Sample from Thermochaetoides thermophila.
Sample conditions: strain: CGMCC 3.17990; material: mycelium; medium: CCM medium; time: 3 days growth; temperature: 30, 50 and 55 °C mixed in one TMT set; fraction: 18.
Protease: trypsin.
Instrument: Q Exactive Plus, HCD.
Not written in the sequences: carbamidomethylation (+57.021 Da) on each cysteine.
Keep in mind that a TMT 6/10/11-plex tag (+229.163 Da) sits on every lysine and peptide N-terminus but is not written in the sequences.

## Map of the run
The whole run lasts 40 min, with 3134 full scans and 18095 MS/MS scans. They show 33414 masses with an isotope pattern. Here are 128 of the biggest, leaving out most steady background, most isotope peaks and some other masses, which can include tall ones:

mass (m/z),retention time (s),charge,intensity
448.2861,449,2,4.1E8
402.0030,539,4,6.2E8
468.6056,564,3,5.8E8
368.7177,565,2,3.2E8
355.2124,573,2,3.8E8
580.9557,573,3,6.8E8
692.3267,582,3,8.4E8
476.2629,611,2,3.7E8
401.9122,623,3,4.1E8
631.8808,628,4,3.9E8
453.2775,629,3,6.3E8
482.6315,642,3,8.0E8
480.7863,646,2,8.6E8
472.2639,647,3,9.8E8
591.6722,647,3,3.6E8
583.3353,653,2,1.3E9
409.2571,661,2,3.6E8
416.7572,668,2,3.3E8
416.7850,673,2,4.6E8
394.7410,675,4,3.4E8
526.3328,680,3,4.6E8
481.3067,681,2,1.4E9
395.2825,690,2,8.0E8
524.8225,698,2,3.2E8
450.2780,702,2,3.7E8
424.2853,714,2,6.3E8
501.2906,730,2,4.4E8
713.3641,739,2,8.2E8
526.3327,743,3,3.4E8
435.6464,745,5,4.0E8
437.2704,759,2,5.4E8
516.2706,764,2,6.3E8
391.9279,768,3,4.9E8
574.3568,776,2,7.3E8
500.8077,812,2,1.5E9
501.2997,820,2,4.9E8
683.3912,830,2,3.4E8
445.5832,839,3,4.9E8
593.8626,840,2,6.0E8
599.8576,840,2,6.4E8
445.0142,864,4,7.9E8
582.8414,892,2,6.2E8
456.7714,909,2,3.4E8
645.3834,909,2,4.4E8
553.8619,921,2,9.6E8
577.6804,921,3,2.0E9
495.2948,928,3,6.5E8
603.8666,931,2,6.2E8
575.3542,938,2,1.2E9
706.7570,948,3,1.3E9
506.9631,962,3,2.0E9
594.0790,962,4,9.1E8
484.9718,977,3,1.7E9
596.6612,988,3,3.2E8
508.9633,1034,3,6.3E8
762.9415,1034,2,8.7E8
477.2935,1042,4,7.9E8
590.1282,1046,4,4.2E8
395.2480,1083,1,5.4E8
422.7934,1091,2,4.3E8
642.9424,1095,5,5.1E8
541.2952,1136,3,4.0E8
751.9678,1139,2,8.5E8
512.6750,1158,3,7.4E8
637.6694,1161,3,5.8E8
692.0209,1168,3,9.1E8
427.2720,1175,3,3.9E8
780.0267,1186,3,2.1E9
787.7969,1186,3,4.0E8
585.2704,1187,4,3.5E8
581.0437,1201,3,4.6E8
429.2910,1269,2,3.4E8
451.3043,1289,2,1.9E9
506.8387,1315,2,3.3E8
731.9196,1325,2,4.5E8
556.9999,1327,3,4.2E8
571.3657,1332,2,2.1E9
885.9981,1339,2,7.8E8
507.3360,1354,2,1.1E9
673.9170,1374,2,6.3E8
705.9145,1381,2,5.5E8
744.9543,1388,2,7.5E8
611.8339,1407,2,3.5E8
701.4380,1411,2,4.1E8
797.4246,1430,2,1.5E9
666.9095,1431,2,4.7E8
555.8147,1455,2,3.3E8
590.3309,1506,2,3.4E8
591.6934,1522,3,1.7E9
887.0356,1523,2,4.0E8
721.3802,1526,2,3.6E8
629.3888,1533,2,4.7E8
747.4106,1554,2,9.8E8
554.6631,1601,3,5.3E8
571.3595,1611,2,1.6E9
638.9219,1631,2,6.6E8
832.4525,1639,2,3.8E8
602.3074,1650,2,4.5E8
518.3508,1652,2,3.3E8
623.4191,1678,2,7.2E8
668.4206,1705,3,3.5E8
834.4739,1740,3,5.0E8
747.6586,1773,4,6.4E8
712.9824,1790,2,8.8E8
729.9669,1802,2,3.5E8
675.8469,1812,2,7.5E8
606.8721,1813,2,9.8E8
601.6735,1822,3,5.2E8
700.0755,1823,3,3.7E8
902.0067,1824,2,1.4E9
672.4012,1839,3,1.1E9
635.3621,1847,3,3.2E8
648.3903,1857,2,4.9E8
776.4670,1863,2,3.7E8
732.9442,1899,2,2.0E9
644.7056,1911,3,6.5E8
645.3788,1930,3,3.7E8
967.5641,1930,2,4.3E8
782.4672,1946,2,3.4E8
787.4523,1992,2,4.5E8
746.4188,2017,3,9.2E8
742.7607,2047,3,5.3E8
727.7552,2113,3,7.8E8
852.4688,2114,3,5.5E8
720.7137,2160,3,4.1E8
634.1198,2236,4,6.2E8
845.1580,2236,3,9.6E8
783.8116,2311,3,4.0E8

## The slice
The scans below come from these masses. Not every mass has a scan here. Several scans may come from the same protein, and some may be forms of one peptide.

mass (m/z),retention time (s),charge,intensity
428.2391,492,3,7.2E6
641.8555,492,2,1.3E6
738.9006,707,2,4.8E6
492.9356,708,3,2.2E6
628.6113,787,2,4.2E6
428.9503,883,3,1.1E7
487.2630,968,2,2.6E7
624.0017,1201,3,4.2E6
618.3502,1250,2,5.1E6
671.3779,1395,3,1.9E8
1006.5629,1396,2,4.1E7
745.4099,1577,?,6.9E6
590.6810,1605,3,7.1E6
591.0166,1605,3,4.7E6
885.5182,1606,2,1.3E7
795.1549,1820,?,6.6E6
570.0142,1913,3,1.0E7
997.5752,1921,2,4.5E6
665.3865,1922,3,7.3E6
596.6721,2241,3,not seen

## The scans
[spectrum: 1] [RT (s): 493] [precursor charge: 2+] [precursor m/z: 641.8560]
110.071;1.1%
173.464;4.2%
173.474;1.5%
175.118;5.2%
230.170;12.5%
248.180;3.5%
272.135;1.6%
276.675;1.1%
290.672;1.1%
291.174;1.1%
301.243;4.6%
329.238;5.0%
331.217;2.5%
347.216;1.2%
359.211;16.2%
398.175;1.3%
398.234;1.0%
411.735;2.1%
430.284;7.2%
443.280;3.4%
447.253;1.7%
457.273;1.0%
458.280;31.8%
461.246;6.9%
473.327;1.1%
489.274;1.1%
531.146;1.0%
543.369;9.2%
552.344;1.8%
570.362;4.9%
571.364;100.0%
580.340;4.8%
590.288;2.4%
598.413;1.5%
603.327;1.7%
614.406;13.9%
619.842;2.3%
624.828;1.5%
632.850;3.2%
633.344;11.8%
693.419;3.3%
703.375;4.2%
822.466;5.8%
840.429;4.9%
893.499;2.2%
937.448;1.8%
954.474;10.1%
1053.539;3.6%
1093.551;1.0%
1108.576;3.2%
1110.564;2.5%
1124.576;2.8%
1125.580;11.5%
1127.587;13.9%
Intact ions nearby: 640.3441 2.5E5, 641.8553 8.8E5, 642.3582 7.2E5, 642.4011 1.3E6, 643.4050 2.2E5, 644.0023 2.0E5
Fragment matches:
ion	m/z
y1 +R	175.118
y4 +ATN	461.246
y5 +E	590.288
y6 +L	703.375
y7 +H	840.429
y8 +N	954.474
b1 +V	329.238
b2 +N	443.280
b3 +H	580.340
b4 +L	693.419
b4²⁺	347.216
b5 +E	822.466
b5²⁺	411.735
b6 +A	893.499
b6²⁺	447.253
y2-NH3	272.135
y8-NH3	937.448
a1	301.243
a3	552.344
p-H2O²⁺	632.850
p-NH3²⁺	633.344
imm. H	110.071
cleaved tag	230.170
Possible peptides:
1. VNHLEATNR (prob. 0.99)

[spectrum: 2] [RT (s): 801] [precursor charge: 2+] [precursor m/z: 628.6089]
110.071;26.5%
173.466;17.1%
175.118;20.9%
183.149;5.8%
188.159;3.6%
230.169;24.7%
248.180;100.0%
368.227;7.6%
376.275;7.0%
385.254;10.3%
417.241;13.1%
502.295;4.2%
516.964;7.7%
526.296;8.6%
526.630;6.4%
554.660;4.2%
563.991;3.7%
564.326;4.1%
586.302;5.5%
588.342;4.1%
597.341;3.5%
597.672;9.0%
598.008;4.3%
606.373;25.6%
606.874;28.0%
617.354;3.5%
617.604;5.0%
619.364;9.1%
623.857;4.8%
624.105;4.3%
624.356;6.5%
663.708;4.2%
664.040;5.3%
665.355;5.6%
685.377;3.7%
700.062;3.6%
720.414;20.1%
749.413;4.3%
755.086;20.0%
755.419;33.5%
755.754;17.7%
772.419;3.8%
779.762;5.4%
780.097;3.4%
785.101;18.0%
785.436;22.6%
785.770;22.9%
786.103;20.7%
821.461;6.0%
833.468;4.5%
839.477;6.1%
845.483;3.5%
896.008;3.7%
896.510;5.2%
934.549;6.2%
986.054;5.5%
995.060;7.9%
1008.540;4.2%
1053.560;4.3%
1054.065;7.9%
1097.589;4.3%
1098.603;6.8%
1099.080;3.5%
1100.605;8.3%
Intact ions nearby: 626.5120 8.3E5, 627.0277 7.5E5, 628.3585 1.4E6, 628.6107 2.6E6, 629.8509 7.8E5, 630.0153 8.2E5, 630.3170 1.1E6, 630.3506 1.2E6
Fragment matches: no ion series assigned
Possible peptides: not identified

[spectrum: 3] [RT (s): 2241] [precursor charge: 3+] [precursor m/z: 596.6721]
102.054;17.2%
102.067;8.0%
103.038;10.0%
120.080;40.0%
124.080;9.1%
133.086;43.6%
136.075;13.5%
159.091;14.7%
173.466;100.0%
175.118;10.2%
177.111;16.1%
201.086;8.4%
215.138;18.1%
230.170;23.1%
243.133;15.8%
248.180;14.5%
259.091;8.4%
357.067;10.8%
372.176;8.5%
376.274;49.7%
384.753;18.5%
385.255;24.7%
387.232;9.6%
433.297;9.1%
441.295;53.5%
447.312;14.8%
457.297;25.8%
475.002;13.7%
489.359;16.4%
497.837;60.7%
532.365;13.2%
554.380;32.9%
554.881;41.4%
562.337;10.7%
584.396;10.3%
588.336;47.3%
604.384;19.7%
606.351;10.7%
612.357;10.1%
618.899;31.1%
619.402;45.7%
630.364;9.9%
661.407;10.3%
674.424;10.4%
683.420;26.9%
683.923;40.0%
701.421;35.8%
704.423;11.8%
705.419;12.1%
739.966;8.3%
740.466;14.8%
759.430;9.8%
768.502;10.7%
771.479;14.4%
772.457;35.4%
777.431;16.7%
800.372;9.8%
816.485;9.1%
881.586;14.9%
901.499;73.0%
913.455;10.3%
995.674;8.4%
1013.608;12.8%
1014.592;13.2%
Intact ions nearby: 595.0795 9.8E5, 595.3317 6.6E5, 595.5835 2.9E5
Fragment matches: no ion series assigned
Possible peptides: none found

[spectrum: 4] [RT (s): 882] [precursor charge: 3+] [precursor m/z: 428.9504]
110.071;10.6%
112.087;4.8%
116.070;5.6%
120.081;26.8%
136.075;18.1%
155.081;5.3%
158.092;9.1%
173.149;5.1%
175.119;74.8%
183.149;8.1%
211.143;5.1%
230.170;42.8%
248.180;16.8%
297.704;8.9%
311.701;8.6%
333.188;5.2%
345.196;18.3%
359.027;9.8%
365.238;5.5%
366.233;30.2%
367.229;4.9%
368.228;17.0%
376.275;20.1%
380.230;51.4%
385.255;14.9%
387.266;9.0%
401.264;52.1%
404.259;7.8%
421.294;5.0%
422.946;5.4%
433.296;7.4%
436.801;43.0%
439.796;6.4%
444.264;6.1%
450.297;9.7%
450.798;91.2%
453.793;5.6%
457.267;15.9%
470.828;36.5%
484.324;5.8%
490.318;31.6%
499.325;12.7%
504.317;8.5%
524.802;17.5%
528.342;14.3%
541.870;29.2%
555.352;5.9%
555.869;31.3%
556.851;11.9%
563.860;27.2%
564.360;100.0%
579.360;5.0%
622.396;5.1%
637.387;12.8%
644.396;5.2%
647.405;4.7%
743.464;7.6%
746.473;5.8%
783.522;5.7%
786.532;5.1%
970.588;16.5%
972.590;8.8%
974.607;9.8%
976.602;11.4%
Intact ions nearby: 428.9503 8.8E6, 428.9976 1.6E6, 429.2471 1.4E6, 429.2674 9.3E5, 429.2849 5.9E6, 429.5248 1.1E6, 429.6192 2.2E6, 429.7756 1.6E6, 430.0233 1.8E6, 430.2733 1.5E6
Fragment matches:
ion	m/z
y1 +R	175.119
y3 +PL	385.255
y4 +V	484.324
y5²⁺ +K	421.294
y6²⁺ +V	470.828
b1 +D	345.196
b2 +V	444.264
b3²⁺ +K	401.264
b4²⁺ +V	450.798
b5²⁺ +P	499.325
b6²⁺ +L	555.869
y1-NH3	158.092
y3-NH3	368.228
b5-H2O²⁺	490.318
p-H2O³⁺	422.946
imm. R-NH3	112.087
cleaved tag	230.170
Possible peptides:
1. DVKVPLR (prob. 0.99)

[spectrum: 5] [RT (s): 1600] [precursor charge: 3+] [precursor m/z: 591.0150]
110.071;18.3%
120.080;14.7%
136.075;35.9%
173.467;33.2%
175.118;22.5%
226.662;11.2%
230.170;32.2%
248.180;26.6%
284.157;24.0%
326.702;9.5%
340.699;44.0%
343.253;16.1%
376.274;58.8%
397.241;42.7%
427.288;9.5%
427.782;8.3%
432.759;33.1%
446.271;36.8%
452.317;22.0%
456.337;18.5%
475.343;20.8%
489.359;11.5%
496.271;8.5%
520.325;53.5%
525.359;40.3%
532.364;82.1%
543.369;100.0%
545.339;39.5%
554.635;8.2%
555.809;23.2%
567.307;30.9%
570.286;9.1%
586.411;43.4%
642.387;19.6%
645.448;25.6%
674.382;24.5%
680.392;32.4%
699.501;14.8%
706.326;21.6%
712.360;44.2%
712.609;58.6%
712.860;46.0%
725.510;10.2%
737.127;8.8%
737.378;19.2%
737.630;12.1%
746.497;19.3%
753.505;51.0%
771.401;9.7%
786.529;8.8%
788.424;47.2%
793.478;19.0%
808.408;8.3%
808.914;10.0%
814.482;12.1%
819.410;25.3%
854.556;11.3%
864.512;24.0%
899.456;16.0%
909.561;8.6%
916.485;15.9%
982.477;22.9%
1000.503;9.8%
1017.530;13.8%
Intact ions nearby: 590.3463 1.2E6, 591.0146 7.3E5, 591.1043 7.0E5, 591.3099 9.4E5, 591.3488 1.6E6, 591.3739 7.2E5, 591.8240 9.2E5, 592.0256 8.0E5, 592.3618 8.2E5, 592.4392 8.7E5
Fragment matches:
ion	m/z
y1 +R	175.118
y4 +GTI	446.271
y5 +V	545.339
y6 +E	674.382
y7 +N	788.424
y8 +Q	916.485
y9 +T	1017.530
b1 +I	343.253
b2 +L	456.337
b3 +S	543.369
b5 +PL	753.505
b6 +T	854.556
y7-NH3	771.401
y8-NH3	899.456
y9-NH3	1000.503
b3-H2O	525.359
a5	725.510
cleaved tag	230.170
Possible peptides:
1. ILSPLTQNEVGTIR with an M+1 precursor (prob. 0.99)

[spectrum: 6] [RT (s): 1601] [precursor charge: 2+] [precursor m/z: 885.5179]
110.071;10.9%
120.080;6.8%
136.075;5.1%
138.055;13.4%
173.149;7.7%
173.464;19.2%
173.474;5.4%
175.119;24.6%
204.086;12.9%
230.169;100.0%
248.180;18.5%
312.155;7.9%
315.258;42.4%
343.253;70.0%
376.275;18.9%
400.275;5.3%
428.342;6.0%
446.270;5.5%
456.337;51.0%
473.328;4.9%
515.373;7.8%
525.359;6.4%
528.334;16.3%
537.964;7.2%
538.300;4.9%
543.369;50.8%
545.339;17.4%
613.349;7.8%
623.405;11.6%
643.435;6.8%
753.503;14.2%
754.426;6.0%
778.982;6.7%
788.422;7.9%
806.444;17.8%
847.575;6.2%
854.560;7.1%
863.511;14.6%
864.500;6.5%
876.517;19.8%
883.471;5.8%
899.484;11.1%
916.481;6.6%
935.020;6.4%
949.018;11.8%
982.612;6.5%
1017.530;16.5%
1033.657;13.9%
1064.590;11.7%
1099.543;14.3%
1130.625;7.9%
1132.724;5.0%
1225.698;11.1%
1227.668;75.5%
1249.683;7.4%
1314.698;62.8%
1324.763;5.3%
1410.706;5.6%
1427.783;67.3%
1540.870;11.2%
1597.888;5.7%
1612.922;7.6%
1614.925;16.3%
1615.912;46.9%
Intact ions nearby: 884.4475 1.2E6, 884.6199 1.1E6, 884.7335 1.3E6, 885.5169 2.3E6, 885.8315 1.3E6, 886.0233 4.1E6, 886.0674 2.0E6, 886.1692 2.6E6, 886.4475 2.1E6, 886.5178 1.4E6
Fragment matches:
ion	m/z
y1 +R	175.119
y4 +GTI	446.270
y5 +V	545.339
y7 +NE	788.422
y8 +Q	916.481
y9 +T	1017.530
y11 +PL	1227.668
y12 +S	1314.698
y13 +L	1427.783
b1 +I	343.253
b2 +L	456.337
b3 +S	543.369
b5 +PL	753.503
b6 +T	854.560
b7 +Q	982.612
b9 +NE	1225.698
b10 +V	1324.763
b3-H2O	525.359
a1	315.258
a2	428.342
a3	515.373
p-H2O²⁺	876.517
cleaved tag	230.169
Possible peptides:
1. ILSPLTQNEVGTIR (prob. 0.99)

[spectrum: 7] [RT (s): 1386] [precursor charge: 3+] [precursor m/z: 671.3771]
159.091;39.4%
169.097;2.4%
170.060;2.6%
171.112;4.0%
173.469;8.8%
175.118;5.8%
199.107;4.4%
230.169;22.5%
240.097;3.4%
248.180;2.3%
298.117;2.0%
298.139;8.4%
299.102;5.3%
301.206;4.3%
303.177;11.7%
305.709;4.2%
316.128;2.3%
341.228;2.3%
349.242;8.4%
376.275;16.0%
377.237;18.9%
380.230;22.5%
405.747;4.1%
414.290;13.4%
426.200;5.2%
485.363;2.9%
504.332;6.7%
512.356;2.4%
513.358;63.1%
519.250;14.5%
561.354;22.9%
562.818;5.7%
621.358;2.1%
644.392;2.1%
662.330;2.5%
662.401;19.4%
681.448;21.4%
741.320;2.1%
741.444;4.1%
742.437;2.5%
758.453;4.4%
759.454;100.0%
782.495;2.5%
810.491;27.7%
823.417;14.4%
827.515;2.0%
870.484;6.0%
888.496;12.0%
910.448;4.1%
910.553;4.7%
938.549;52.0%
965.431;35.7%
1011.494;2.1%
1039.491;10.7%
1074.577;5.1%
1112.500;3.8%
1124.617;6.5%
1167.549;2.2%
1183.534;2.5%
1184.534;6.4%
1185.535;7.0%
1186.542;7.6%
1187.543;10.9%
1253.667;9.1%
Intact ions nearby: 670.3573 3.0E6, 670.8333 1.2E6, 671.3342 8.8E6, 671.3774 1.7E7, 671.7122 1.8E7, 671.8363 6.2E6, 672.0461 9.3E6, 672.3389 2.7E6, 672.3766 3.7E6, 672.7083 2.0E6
Fragment matches:
ion	m/z
y1 +K	376.275
y2 +Q	504.332
y3 +G	561.354
y4 +T	662.401
y5 +P	759.454
y5²⁺	380.230
y6 +E	888.496
y7 +W	1074.577
b1 +A	301.206
b2 +I	414.290
b3 +V	513.358
b5 +PA	681.448
b6 +E	810.491
b7 +Q	938.549
b8 +W	1124.617
b9 +E	1253.667
y4-H2O	644.392
y5-H2O	741.444
y6-H2O	870.484
a3	485.363
a6	782.495
a7	910.553
internal-PA	169.097
internal-PT-CO	171.112
internal-PT	199.107
internal-WE-H2O	298.117
internal-PAE	298.139
internal-WE	316.128
internal-PAEQ	426.200
internal-PAEQWE	741.320
imm. W	159.091
cleaved tag	230.169
Possible peptides:
1. AIVPAEQWEPTGQK (prob. 0.99)
Probably co-isolated: FPFSDSEQR (2+, m/z 671.33): y1 175.118, y2 303.177, y4 519.250, b3 621.358, b5 823.417, b6 910.448, y8 965.431, b7 1039.491, b8 1167.549

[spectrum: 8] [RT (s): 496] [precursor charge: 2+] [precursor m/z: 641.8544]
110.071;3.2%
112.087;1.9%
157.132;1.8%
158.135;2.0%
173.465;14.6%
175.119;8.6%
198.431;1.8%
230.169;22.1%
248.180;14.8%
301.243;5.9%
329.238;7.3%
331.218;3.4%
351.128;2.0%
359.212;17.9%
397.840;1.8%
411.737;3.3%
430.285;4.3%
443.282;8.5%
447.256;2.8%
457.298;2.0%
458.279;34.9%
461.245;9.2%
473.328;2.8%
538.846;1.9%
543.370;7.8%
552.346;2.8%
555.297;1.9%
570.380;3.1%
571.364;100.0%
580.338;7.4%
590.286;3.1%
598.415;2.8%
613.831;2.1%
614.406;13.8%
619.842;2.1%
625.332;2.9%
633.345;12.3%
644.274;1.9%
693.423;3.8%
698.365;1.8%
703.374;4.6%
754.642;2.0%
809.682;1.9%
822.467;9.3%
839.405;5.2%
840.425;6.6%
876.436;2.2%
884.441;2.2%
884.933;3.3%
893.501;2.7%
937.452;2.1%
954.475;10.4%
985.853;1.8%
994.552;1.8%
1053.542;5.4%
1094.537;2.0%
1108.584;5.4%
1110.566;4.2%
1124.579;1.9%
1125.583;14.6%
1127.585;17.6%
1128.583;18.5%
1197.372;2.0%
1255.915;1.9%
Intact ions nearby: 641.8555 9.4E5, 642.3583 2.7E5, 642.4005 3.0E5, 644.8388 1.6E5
Same precursor as scan 1 and at about the same time. Shared peaks include that scan's b6, b6²⁺, y1, y4, y5, y6, y7 and y8.
Fragment matches:
ion	m/z
y1 +R	175.119
y4 +ATN	461.245
y5 +E	590.286
y6 +L	703.374
y7 +H	840.425
y8 +N	954.475
b1 +V	329.238
b2 +N	443.282
b3 +H	580.338
b4 +L	693.423
b5 +E	822.467
b5²⁺	411.737
b6 +A	893.501
b6²⁺	447.256
b7 +T	994.552
b8 +N	1108.584
y8-NH3	937.452
a1	301.243
a3	552.346
p-NH3²⁺	633.345
imm. H	110.071
imm. R-NH3	112.087
cleaved tag	230.169
Possible peptides:
1. VNHLEATNR (prob. 0.99)

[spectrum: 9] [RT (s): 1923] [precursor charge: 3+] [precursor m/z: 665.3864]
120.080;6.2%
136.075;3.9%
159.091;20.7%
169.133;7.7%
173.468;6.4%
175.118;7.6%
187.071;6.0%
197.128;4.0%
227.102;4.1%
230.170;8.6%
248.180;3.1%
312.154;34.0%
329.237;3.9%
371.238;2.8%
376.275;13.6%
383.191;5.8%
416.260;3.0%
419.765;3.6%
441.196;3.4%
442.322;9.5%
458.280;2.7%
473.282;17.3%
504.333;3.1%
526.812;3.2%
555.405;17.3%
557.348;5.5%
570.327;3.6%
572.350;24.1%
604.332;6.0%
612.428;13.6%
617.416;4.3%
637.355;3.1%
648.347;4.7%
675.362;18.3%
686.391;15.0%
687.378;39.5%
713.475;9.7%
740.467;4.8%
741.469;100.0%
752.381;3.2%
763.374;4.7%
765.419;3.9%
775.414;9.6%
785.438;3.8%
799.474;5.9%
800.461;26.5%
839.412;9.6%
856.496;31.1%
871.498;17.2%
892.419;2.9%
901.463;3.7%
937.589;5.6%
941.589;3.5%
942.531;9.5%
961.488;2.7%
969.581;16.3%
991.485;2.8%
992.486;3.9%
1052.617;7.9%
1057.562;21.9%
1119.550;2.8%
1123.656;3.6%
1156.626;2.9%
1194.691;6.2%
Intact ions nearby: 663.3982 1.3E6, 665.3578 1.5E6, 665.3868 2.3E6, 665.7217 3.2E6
Fragment matches:
ion	m/z
y1 +R	175.118
y4 +AAV	416.260
y5 +G	473.282
y6 +V	572.350
y7 +D	687.378
y8 +I	800.461
y9 +A	871.498
y10 +A	942.531
y11 +D	1057.562
y12 +V	1156.626
b1 +V	329.237
b2 +L	442.322
b3 +I	555.405
b4 +G	612.428
b5 +E	741.469
b7 +PV	937.589
b8 +D	1052.617
b9 +A	1123.656
b10 +A	1194.691
a5	713.475
internal-PV-CO	169.133
internal-GE	187.071
internal-PV	197.128
internal-EP	227.102
internal-PVD	312.154
internal-GEPV	383.191
internal-EPVD	441.196
cleaved tag	230.170
Possible peptides:
1. VLIGEPVDAAIDVGAAVR (prob. 0.99)

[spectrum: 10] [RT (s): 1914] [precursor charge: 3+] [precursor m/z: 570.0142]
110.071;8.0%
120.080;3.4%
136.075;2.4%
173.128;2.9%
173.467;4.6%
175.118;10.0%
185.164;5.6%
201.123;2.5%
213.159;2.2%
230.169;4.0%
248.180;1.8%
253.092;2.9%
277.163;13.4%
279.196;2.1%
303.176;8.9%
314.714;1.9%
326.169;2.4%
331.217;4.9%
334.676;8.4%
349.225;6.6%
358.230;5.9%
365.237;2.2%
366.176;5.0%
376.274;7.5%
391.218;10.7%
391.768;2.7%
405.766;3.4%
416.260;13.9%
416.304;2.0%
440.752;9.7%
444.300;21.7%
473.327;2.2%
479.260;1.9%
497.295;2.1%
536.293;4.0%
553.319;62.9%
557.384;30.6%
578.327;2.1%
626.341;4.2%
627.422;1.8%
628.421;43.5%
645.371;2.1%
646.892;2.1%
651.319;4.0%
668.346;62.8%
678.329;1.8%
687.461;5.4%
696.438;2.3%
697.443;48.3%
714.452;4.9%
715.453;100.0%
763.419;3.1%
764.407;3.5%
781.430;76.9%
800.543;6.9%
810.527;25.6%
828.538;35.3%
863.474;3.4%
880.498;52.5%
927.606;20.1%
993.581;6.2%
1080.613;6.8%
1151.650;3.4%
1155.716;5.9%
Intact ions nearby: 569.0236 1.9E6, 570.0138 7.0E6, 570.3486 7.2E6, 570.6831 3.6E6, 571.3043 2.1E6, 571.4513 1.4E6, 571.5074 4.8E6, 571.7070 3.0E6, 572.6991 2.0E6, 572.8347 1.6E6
Fragment matches:
ion	m/z
y1 +R	175.118
y2 +Q	303.176
y3 +L	416.260
y4 +H	553.319
y4²⁺	277.163
y5 +D	668.346
y5²⁺	334.676
y6 +I	781.430
y6²⁺	391.218
y7 +V	880.498
y7²⁺	440.752
y8 +I	993.581
y8²⁺	497.295
y9 +S	1080.613
y10 +A	1151.650
b1 +T	331.217
b2 +I	444.300
b3 +L	557.384
b4 +A	628.421
b5 +S	715.453
b6 +I	828.538
b7 +V	927.606
b9 +ID	1155.716
b10²⁺ +H	646.892
y4-NH3	536.293
y5-NH3	651.319
y6-H2O	763.419
y6-NH3	764.407
y7-NH3	863.474
b5-H2O	697.443
b6-H2O	810.527
a2	416.304
a5	687.461
a6	800.543
internal-SI-CO	173.128
internal-IV-CO	185.164
internal-SI	201.123
internal-IV	213.159
internal-DH	253.092
internal-IDH	366.176
internal-IDHL	479.260
imm. H	110.071
cleaved tag	230.169
Possible peptides:
1. TILASIVIDHLQR (prob. 0.99)

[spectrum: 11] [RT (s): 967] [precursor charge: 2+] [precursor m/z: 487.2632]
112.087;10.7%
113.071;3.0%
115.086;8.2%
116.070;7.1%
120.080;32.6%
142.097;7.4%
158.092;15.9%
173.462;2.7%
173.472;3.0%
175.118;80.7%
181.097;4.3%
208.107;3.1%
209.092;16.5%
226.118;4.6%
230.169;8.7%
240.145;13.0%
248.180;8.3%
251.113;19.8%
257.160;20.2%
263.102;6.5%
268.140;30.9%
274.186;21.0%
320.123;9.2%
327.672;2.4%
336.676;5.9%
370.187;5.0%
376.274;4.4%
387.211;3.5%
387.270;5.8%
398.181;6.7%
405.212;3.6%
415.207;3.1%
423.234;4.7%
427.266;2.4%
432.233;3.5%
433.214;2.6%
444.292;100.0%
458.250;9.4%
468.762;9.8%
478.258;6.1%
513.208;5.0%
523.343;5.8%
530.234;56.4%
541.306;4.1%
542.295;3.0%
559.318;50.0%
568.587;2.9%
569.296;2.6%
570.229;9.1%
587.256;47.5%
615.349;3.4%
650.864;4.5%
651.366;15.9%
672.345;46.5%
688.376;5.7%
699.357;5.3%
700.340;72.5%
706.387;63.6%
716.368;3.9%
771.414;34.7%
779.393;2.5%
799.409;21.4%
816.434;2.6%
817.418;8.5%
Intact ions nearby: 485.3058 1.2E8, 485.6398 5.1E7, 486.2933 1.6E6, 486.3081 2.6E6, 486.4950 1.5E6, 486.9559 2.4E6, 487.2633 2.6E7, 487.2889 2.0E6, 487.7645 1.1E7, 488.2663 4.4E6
Fragment matches: no ion series assigned
Possible peptides: unknown

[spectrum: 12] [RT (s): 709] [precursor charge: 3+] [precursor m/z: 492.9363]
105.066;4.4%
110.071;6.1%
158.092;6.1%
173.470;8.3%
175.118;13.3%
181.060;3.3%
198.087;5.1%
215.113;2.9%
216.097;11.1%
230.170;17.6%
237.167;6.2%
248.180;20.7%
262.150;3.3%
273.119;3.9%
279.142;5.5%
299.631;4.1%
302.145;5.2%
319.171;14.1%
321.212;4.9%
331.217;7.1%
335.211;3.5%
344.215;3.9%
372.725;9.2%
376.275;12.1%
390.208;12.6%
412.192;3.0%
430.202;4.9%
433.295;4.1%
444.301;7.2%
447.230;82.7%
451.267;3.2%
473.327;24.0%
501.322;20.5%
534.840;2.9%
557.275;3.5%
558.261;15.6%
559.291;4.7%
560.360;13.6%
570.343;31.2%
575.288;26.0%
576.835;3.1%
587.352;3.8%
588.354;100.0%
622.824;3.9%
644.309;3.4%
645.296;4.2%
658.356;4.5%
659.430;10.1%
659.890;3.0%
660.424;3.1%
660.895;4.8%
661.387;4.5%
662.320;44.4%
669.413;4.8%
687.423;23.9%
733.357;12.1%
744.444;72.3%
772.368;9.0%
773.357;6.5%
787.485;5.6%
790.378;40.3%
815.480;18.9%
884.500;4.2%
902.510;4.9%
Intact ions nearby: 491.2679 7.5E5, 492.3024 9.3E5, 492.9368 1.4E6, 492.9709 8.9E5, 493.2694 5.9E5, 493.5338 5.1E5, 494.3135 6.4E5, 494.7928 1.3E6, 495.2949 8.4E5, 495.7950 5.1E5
Fragment matches:
ion	m/z
y1 +R	175.118
y2 +S	262.150
y3 +G	319.171
y4 +A	390.208
y5 +G	447.230
y6 +Q	575.288
y7 +S	662.320
y8 +A	733.357
y9 +G	790.378
b1 +T	331.217
b2 +L	444.301
b3 +G	501.322
b4 +S	588.354
b5 +V	687.423
b6 +G	744.444
b7 +A	815.480
b8 +S	902.510
y1-NH3	158.092
y3-NH3	302.145
y5-NH3	430.202
y5-H2O²⁺	215.113
y6-H2O	557.275
y6-NH3	558.261
y6-H2O²⁺	279.142
y7-H2O	644.309
y7-NH3	645.296
y9-H2O	772.368
y9-NH3	773.357
b4-H2O	570.343
b5-H2O	669.413
b8-H2O	884.500
a3	473.327
a4	560.360
a5	659.430
a7	787.485
internal-SQ-H2O	198.087
internal-SQ	216.097
internal-SQG	273.119
cleaved tag	230.170
Possible peptides:
1. TLGSVGASQGAGSR (prob. 0.99)

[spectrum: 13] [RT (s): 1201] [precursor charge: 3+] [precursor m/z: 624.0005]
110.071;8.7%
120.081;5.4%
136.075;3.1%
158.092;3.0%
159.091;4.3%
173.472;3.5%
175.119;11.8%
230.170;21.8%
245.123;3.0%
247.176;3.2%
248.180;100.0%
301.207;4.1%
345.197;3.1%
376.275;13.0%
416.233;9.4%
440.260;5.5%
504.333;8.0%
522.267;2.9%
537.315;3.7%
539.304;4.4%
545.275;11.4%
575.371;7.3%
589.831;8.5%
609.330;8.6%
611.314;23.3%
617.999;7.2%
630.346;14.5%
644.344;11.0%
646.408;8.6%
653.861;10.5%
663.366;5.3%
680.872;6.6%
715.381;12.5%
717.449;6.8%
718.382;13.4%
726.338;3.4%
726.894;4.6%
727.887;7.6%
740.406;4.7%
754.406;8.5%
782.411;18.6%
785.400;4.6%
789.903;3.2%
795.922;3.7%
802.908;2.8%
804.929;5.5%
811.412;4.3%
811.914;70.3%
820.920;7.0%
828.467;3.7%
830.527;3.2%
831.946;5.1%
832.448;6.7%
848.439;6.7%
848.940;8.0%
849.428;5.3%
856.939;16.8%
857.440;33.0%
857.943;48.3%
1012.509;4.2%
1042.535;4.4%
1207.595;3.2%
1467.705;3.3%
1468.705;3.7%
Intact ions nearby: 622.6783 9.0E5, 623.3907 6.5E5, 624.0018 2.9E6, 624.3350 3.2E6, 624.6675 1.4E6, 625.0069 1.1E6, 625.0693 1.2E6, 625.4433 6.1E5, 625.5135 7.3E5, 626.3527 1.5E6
Fragment matches: no ion series assigned
Possible peptides: unidentified

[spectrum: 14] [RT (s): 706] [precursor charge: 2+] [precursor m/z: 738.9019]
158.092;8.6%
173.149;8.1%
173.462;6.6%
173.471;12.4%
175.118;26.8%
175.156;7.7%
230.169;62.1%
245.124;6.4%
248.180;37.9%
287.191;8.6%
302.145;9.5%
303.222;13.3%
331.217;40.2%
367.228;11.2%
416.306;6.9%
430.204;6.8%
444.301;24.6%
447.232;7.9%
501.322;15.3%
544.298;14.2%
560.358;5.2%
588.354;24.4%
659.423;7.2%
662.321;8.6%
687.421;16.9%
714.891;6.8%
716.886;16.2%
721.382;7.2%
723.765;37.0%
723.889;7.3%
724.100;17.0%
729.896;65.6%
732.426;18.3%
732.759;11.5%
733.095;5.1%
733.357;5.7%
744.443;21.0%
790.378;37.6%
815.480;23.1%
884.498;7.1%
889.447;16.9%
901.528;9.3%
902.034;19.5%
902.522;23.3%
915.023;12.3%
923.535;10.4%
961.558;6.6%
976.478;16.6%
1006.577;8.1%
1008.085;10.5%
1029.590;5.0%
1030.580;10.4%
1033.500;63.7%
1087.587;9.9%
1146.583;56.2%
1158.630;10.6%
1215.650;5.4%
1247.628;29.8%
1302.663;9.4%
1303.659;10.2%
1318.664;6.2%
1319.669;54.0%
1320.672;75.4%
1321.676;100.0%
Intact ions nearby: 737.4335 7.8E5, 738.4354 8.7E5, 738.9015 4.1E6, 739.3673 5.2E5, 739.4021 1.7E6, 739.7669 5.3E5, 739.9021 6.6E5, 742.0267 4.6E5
Same neutral mass as scan 12, in a different charge state and at about the same time. Shared peaks include scan 12's b5, b6, b7, y1, y5, y7, y8 and y9.
Fragment matches:
ion	m/z
y1 +R	175.118
y5	447.232
y7 +SQ	662.321
y8 +A	733.357
y9 +G	790.378
y10 +V	889.447
y11 +S	976.478
y12 +G	1033.500
y13 +L	1146.583
b1 +T	331.217
b2 +L	444.301
b3 +G	501.322
b4 +S	588.354
b5 +V	687.421
b6 +G	744.443
b7 +A	815.480
b9 +SQ	1030.580
b10 +G	1087.587
b11 +A	1158.630
b12 +G	1215.650
y1-NH3	158.092
y2-NH3	245.124
y3-NH3	302.145
y5-NH3	430.204
b8-H2O	884.498
a1	303.222
a2	416.306
a4	560.358
a5	659.423
p-H2O²⁺	729.896
cleaved tag	230.169
Possible peptides:
1. TLGSVGASQGAGSR (prob. 0.99)

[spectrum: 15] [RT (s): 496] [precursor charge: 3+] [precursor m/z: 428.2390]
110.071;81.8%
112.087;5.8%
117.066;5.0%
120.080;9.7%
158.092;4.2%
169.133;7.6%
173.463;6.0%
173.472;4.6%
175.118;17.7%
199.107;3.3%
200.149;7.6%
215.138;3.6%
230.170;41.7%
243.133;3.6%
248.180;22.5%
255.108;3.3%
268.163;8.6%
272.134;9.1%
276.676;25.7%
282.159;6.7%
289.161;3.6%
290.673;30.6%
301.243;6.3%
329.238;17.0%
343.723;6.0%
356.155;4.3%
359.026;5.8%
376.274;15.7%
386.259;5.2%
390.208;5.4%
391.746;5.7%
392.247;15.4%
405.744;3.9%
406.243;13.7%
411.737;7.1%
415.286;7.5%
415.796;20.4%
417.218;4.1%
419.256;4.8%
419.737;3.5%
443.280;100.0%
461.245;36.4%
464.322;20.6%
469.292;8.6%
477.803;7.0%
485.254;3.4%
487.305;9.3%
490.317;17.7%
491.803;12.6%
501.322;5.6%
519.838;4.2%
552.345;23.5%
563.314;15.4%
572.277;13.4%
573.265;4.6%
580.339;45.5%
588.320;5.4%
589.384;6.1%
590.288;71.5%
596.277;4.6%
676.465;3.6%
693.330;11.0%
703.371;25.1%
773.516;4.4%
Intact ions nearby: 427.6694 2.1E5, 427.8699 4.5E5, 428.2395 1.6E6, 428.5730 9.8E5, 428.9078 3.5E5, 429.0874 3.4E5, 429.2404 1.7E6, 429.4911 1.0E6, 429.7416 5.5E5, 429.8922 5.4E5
The same neutral mass as scan 8, at another charge and at about the same time. The peaks in common include scan 8's b1, b2, b3, b5²⁺, y1, y4, y5 and y6.
Fragment matches:
ion	m/z
y1 +R	175.118
y2 +N	289.161
y3 +T	390.208
y4 +A	461.245
y5 +E	590.288
y6 +L	703.371
b1 +V	329.238
b2 +N	443.280
b3 +H	580.339
b3²⁺	290.673
b5²⁺ +LE	411.737
y1-NH3	158.092
y2-NH3	272.134
y5-H2O	572.277
y5-NH3	573.265
b3-NH3	563.314
b3-NH3²⁺	282.159
a1	301.243
a2	415.286
a3	552.345
internal-LE-CO	215.138
internal-LE	243.133
imm. H	110.071
imm. R-NH3	112.087
cleaved tag	230.170
Possible peptides:
1. VNHLEATNR (prob. 0.99)

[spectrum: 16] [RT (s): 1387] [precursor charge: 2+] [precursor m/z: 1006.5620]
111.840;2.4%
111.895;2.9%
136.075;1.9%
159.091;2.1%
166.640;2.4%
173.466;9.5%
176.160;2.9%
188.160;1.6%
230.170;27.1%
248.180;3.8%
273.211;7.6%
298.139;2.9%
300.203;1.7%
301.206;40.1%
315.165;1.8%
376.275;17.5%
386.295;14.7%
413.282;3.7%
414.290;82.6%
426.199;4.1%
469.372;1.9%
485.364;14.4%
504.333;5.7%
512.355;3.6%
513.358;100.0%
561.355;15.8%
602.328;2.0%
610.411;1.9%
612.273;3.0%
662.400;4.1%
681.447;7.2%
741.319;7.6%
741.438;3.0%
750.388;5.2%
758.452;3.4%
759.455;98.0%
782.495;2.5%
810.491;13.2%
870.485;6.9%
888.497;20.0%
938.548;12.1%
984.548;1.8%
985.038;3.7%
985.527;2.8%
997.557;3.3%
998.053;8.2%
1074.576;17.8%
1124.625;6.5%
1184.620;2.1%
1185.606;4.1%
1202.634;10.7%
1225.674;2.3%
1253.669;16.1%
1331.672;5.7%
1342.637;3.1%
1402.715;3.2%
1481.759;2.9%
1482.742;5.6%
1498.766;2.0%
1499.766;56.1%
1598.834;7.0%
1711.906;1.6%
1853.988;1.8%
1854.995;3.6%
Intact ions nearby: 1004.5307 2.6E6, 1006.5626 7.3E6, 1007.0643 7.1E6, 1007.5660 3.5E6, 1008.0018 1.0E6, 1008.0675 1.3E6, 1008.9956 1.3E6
Same neutral mass as scan 7, in a different charge state and at about the same time. Recurring here: scan 7's b9, y1, y2, y3, y4, y5, y6 and y7.
Fragment matches:
ion	m/z
y1 +K	376.275
y2 +Q	504.333
y3 +G	561.355
y4 +T	662.400
y5 +P	759.455
y6 +E	888.497
y7 +W	1074.576
y8 +Q	1202.634
y9 +E	1331.672
y10 +A	1402.715
y11 +P	1499.766
y11²⁺	750.388
y12 +V	1598.834
y13 +I	1711.906
b1 +A	301.206
b2 +I	414.290
b3 +V	513.358
b4 +P	610.411
b5 +A	681.447
b6 +E	810.491
b7 +Q	938.548
b8 +W	1124.625
b9 +E	1253.669
y5-H2O	741.438
y6-H2O	870.485
y8-H2O	1184.620
y8-NH3	1185.606
y11-H2O	1481.759
y11-NH3	1482.742
a1	273.211
a2	386.295
a3	485.364
a6	782.495
a9	1225.674
p-H2O²⁺	997.557
p-NH3²⁺	998.053
internal-PAE	298.139
internal-PAEQ	426.199
internal-PAEQW	612.273
internal-PAEQWE	741.319
imm. W	159.091
cleaved tag	230.170
Possible peptides:
1. AIVPAEQWEPTGQK (prob. 0.99)

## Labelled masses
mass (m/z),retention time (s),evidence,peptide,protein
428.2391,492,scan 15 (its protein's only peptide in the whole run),VNHLEATNR,E3 ubiquitin protein ligase (G0S619) (rests on one peptide)
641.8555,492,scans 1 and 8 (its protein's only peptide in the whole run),VNHLEATNR,E3 ubiquitin protein ligase (G0S619) (rests on one peptide)
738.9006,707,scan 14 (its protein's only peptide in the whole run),TLGSVGASQGAGSR,Large ribosomal subunit protein uL3m (G0RZD0) (rests on one peptide)
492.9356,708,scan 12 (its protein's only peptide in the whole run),TLGSVGASQGAGSR,Large ribosomal subunit protein uL3m (G0RZD0) (rests on one peptide)
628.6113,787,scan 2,no label,-
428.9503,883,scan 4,DVKVPLR,Spermidine synthase-like protein (G0SE62)
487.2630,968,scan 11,no label,-
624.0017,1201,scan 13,no label,-
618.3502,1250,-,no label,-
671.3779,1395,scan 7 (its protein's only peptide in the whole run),AIVPAEQWEPTGQK,Putative nitroreductase family protein (G0SGZ0) (rests on one peptide)
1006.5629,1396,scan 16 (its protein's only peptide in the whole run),AIVPAEQWEPTGQK,Putative nitroreductase family protein (G0SGZ0) (rests on one peptide)
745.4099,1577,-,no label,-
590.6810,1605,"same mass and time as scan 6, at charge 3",ILSPLTQNEVGTIR,Fumarylacetoacetase-like C-terminal domain-containing protein (G0S640)
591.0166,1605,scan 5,ILSPLTQNEVGTIR with an M+1 precursor,Fumarylacetoacetase-like C-terminal domain-containing protein (G0S640)
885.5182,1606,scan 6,ILSPLTQNEVGTIR,Fumarylacetoacetase-like C-terminal domain-containing protein (G0S640)
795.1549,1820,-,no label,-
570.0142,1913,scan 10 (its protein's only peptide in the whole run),TILASIVIDHLQR,Uncharacterized protein (G0S3U6) (rests on one peptide)
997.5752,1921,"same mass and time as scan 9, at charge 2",VLIGEPVDAAIDVGAAVR,Fumarylacetoacetase-like C-terminal domain-containing protein (G0S640)
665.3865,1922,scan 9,VLIGEPVDAAIDVGAAVR,Fumarylacetoacetase-like C-terminal domain-containing protein (G0S640)
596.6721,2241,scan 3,no label,-

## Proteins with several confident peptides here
- Scans 5, 6 and 9: 2 peptides of Fumarylacetoacetase-like C-terminal domain-containing protein (CTHT_0034080, G0S640, Chaetomium thermophilum). These scans cover residues 18-35 and 66-79 of its 290 residues.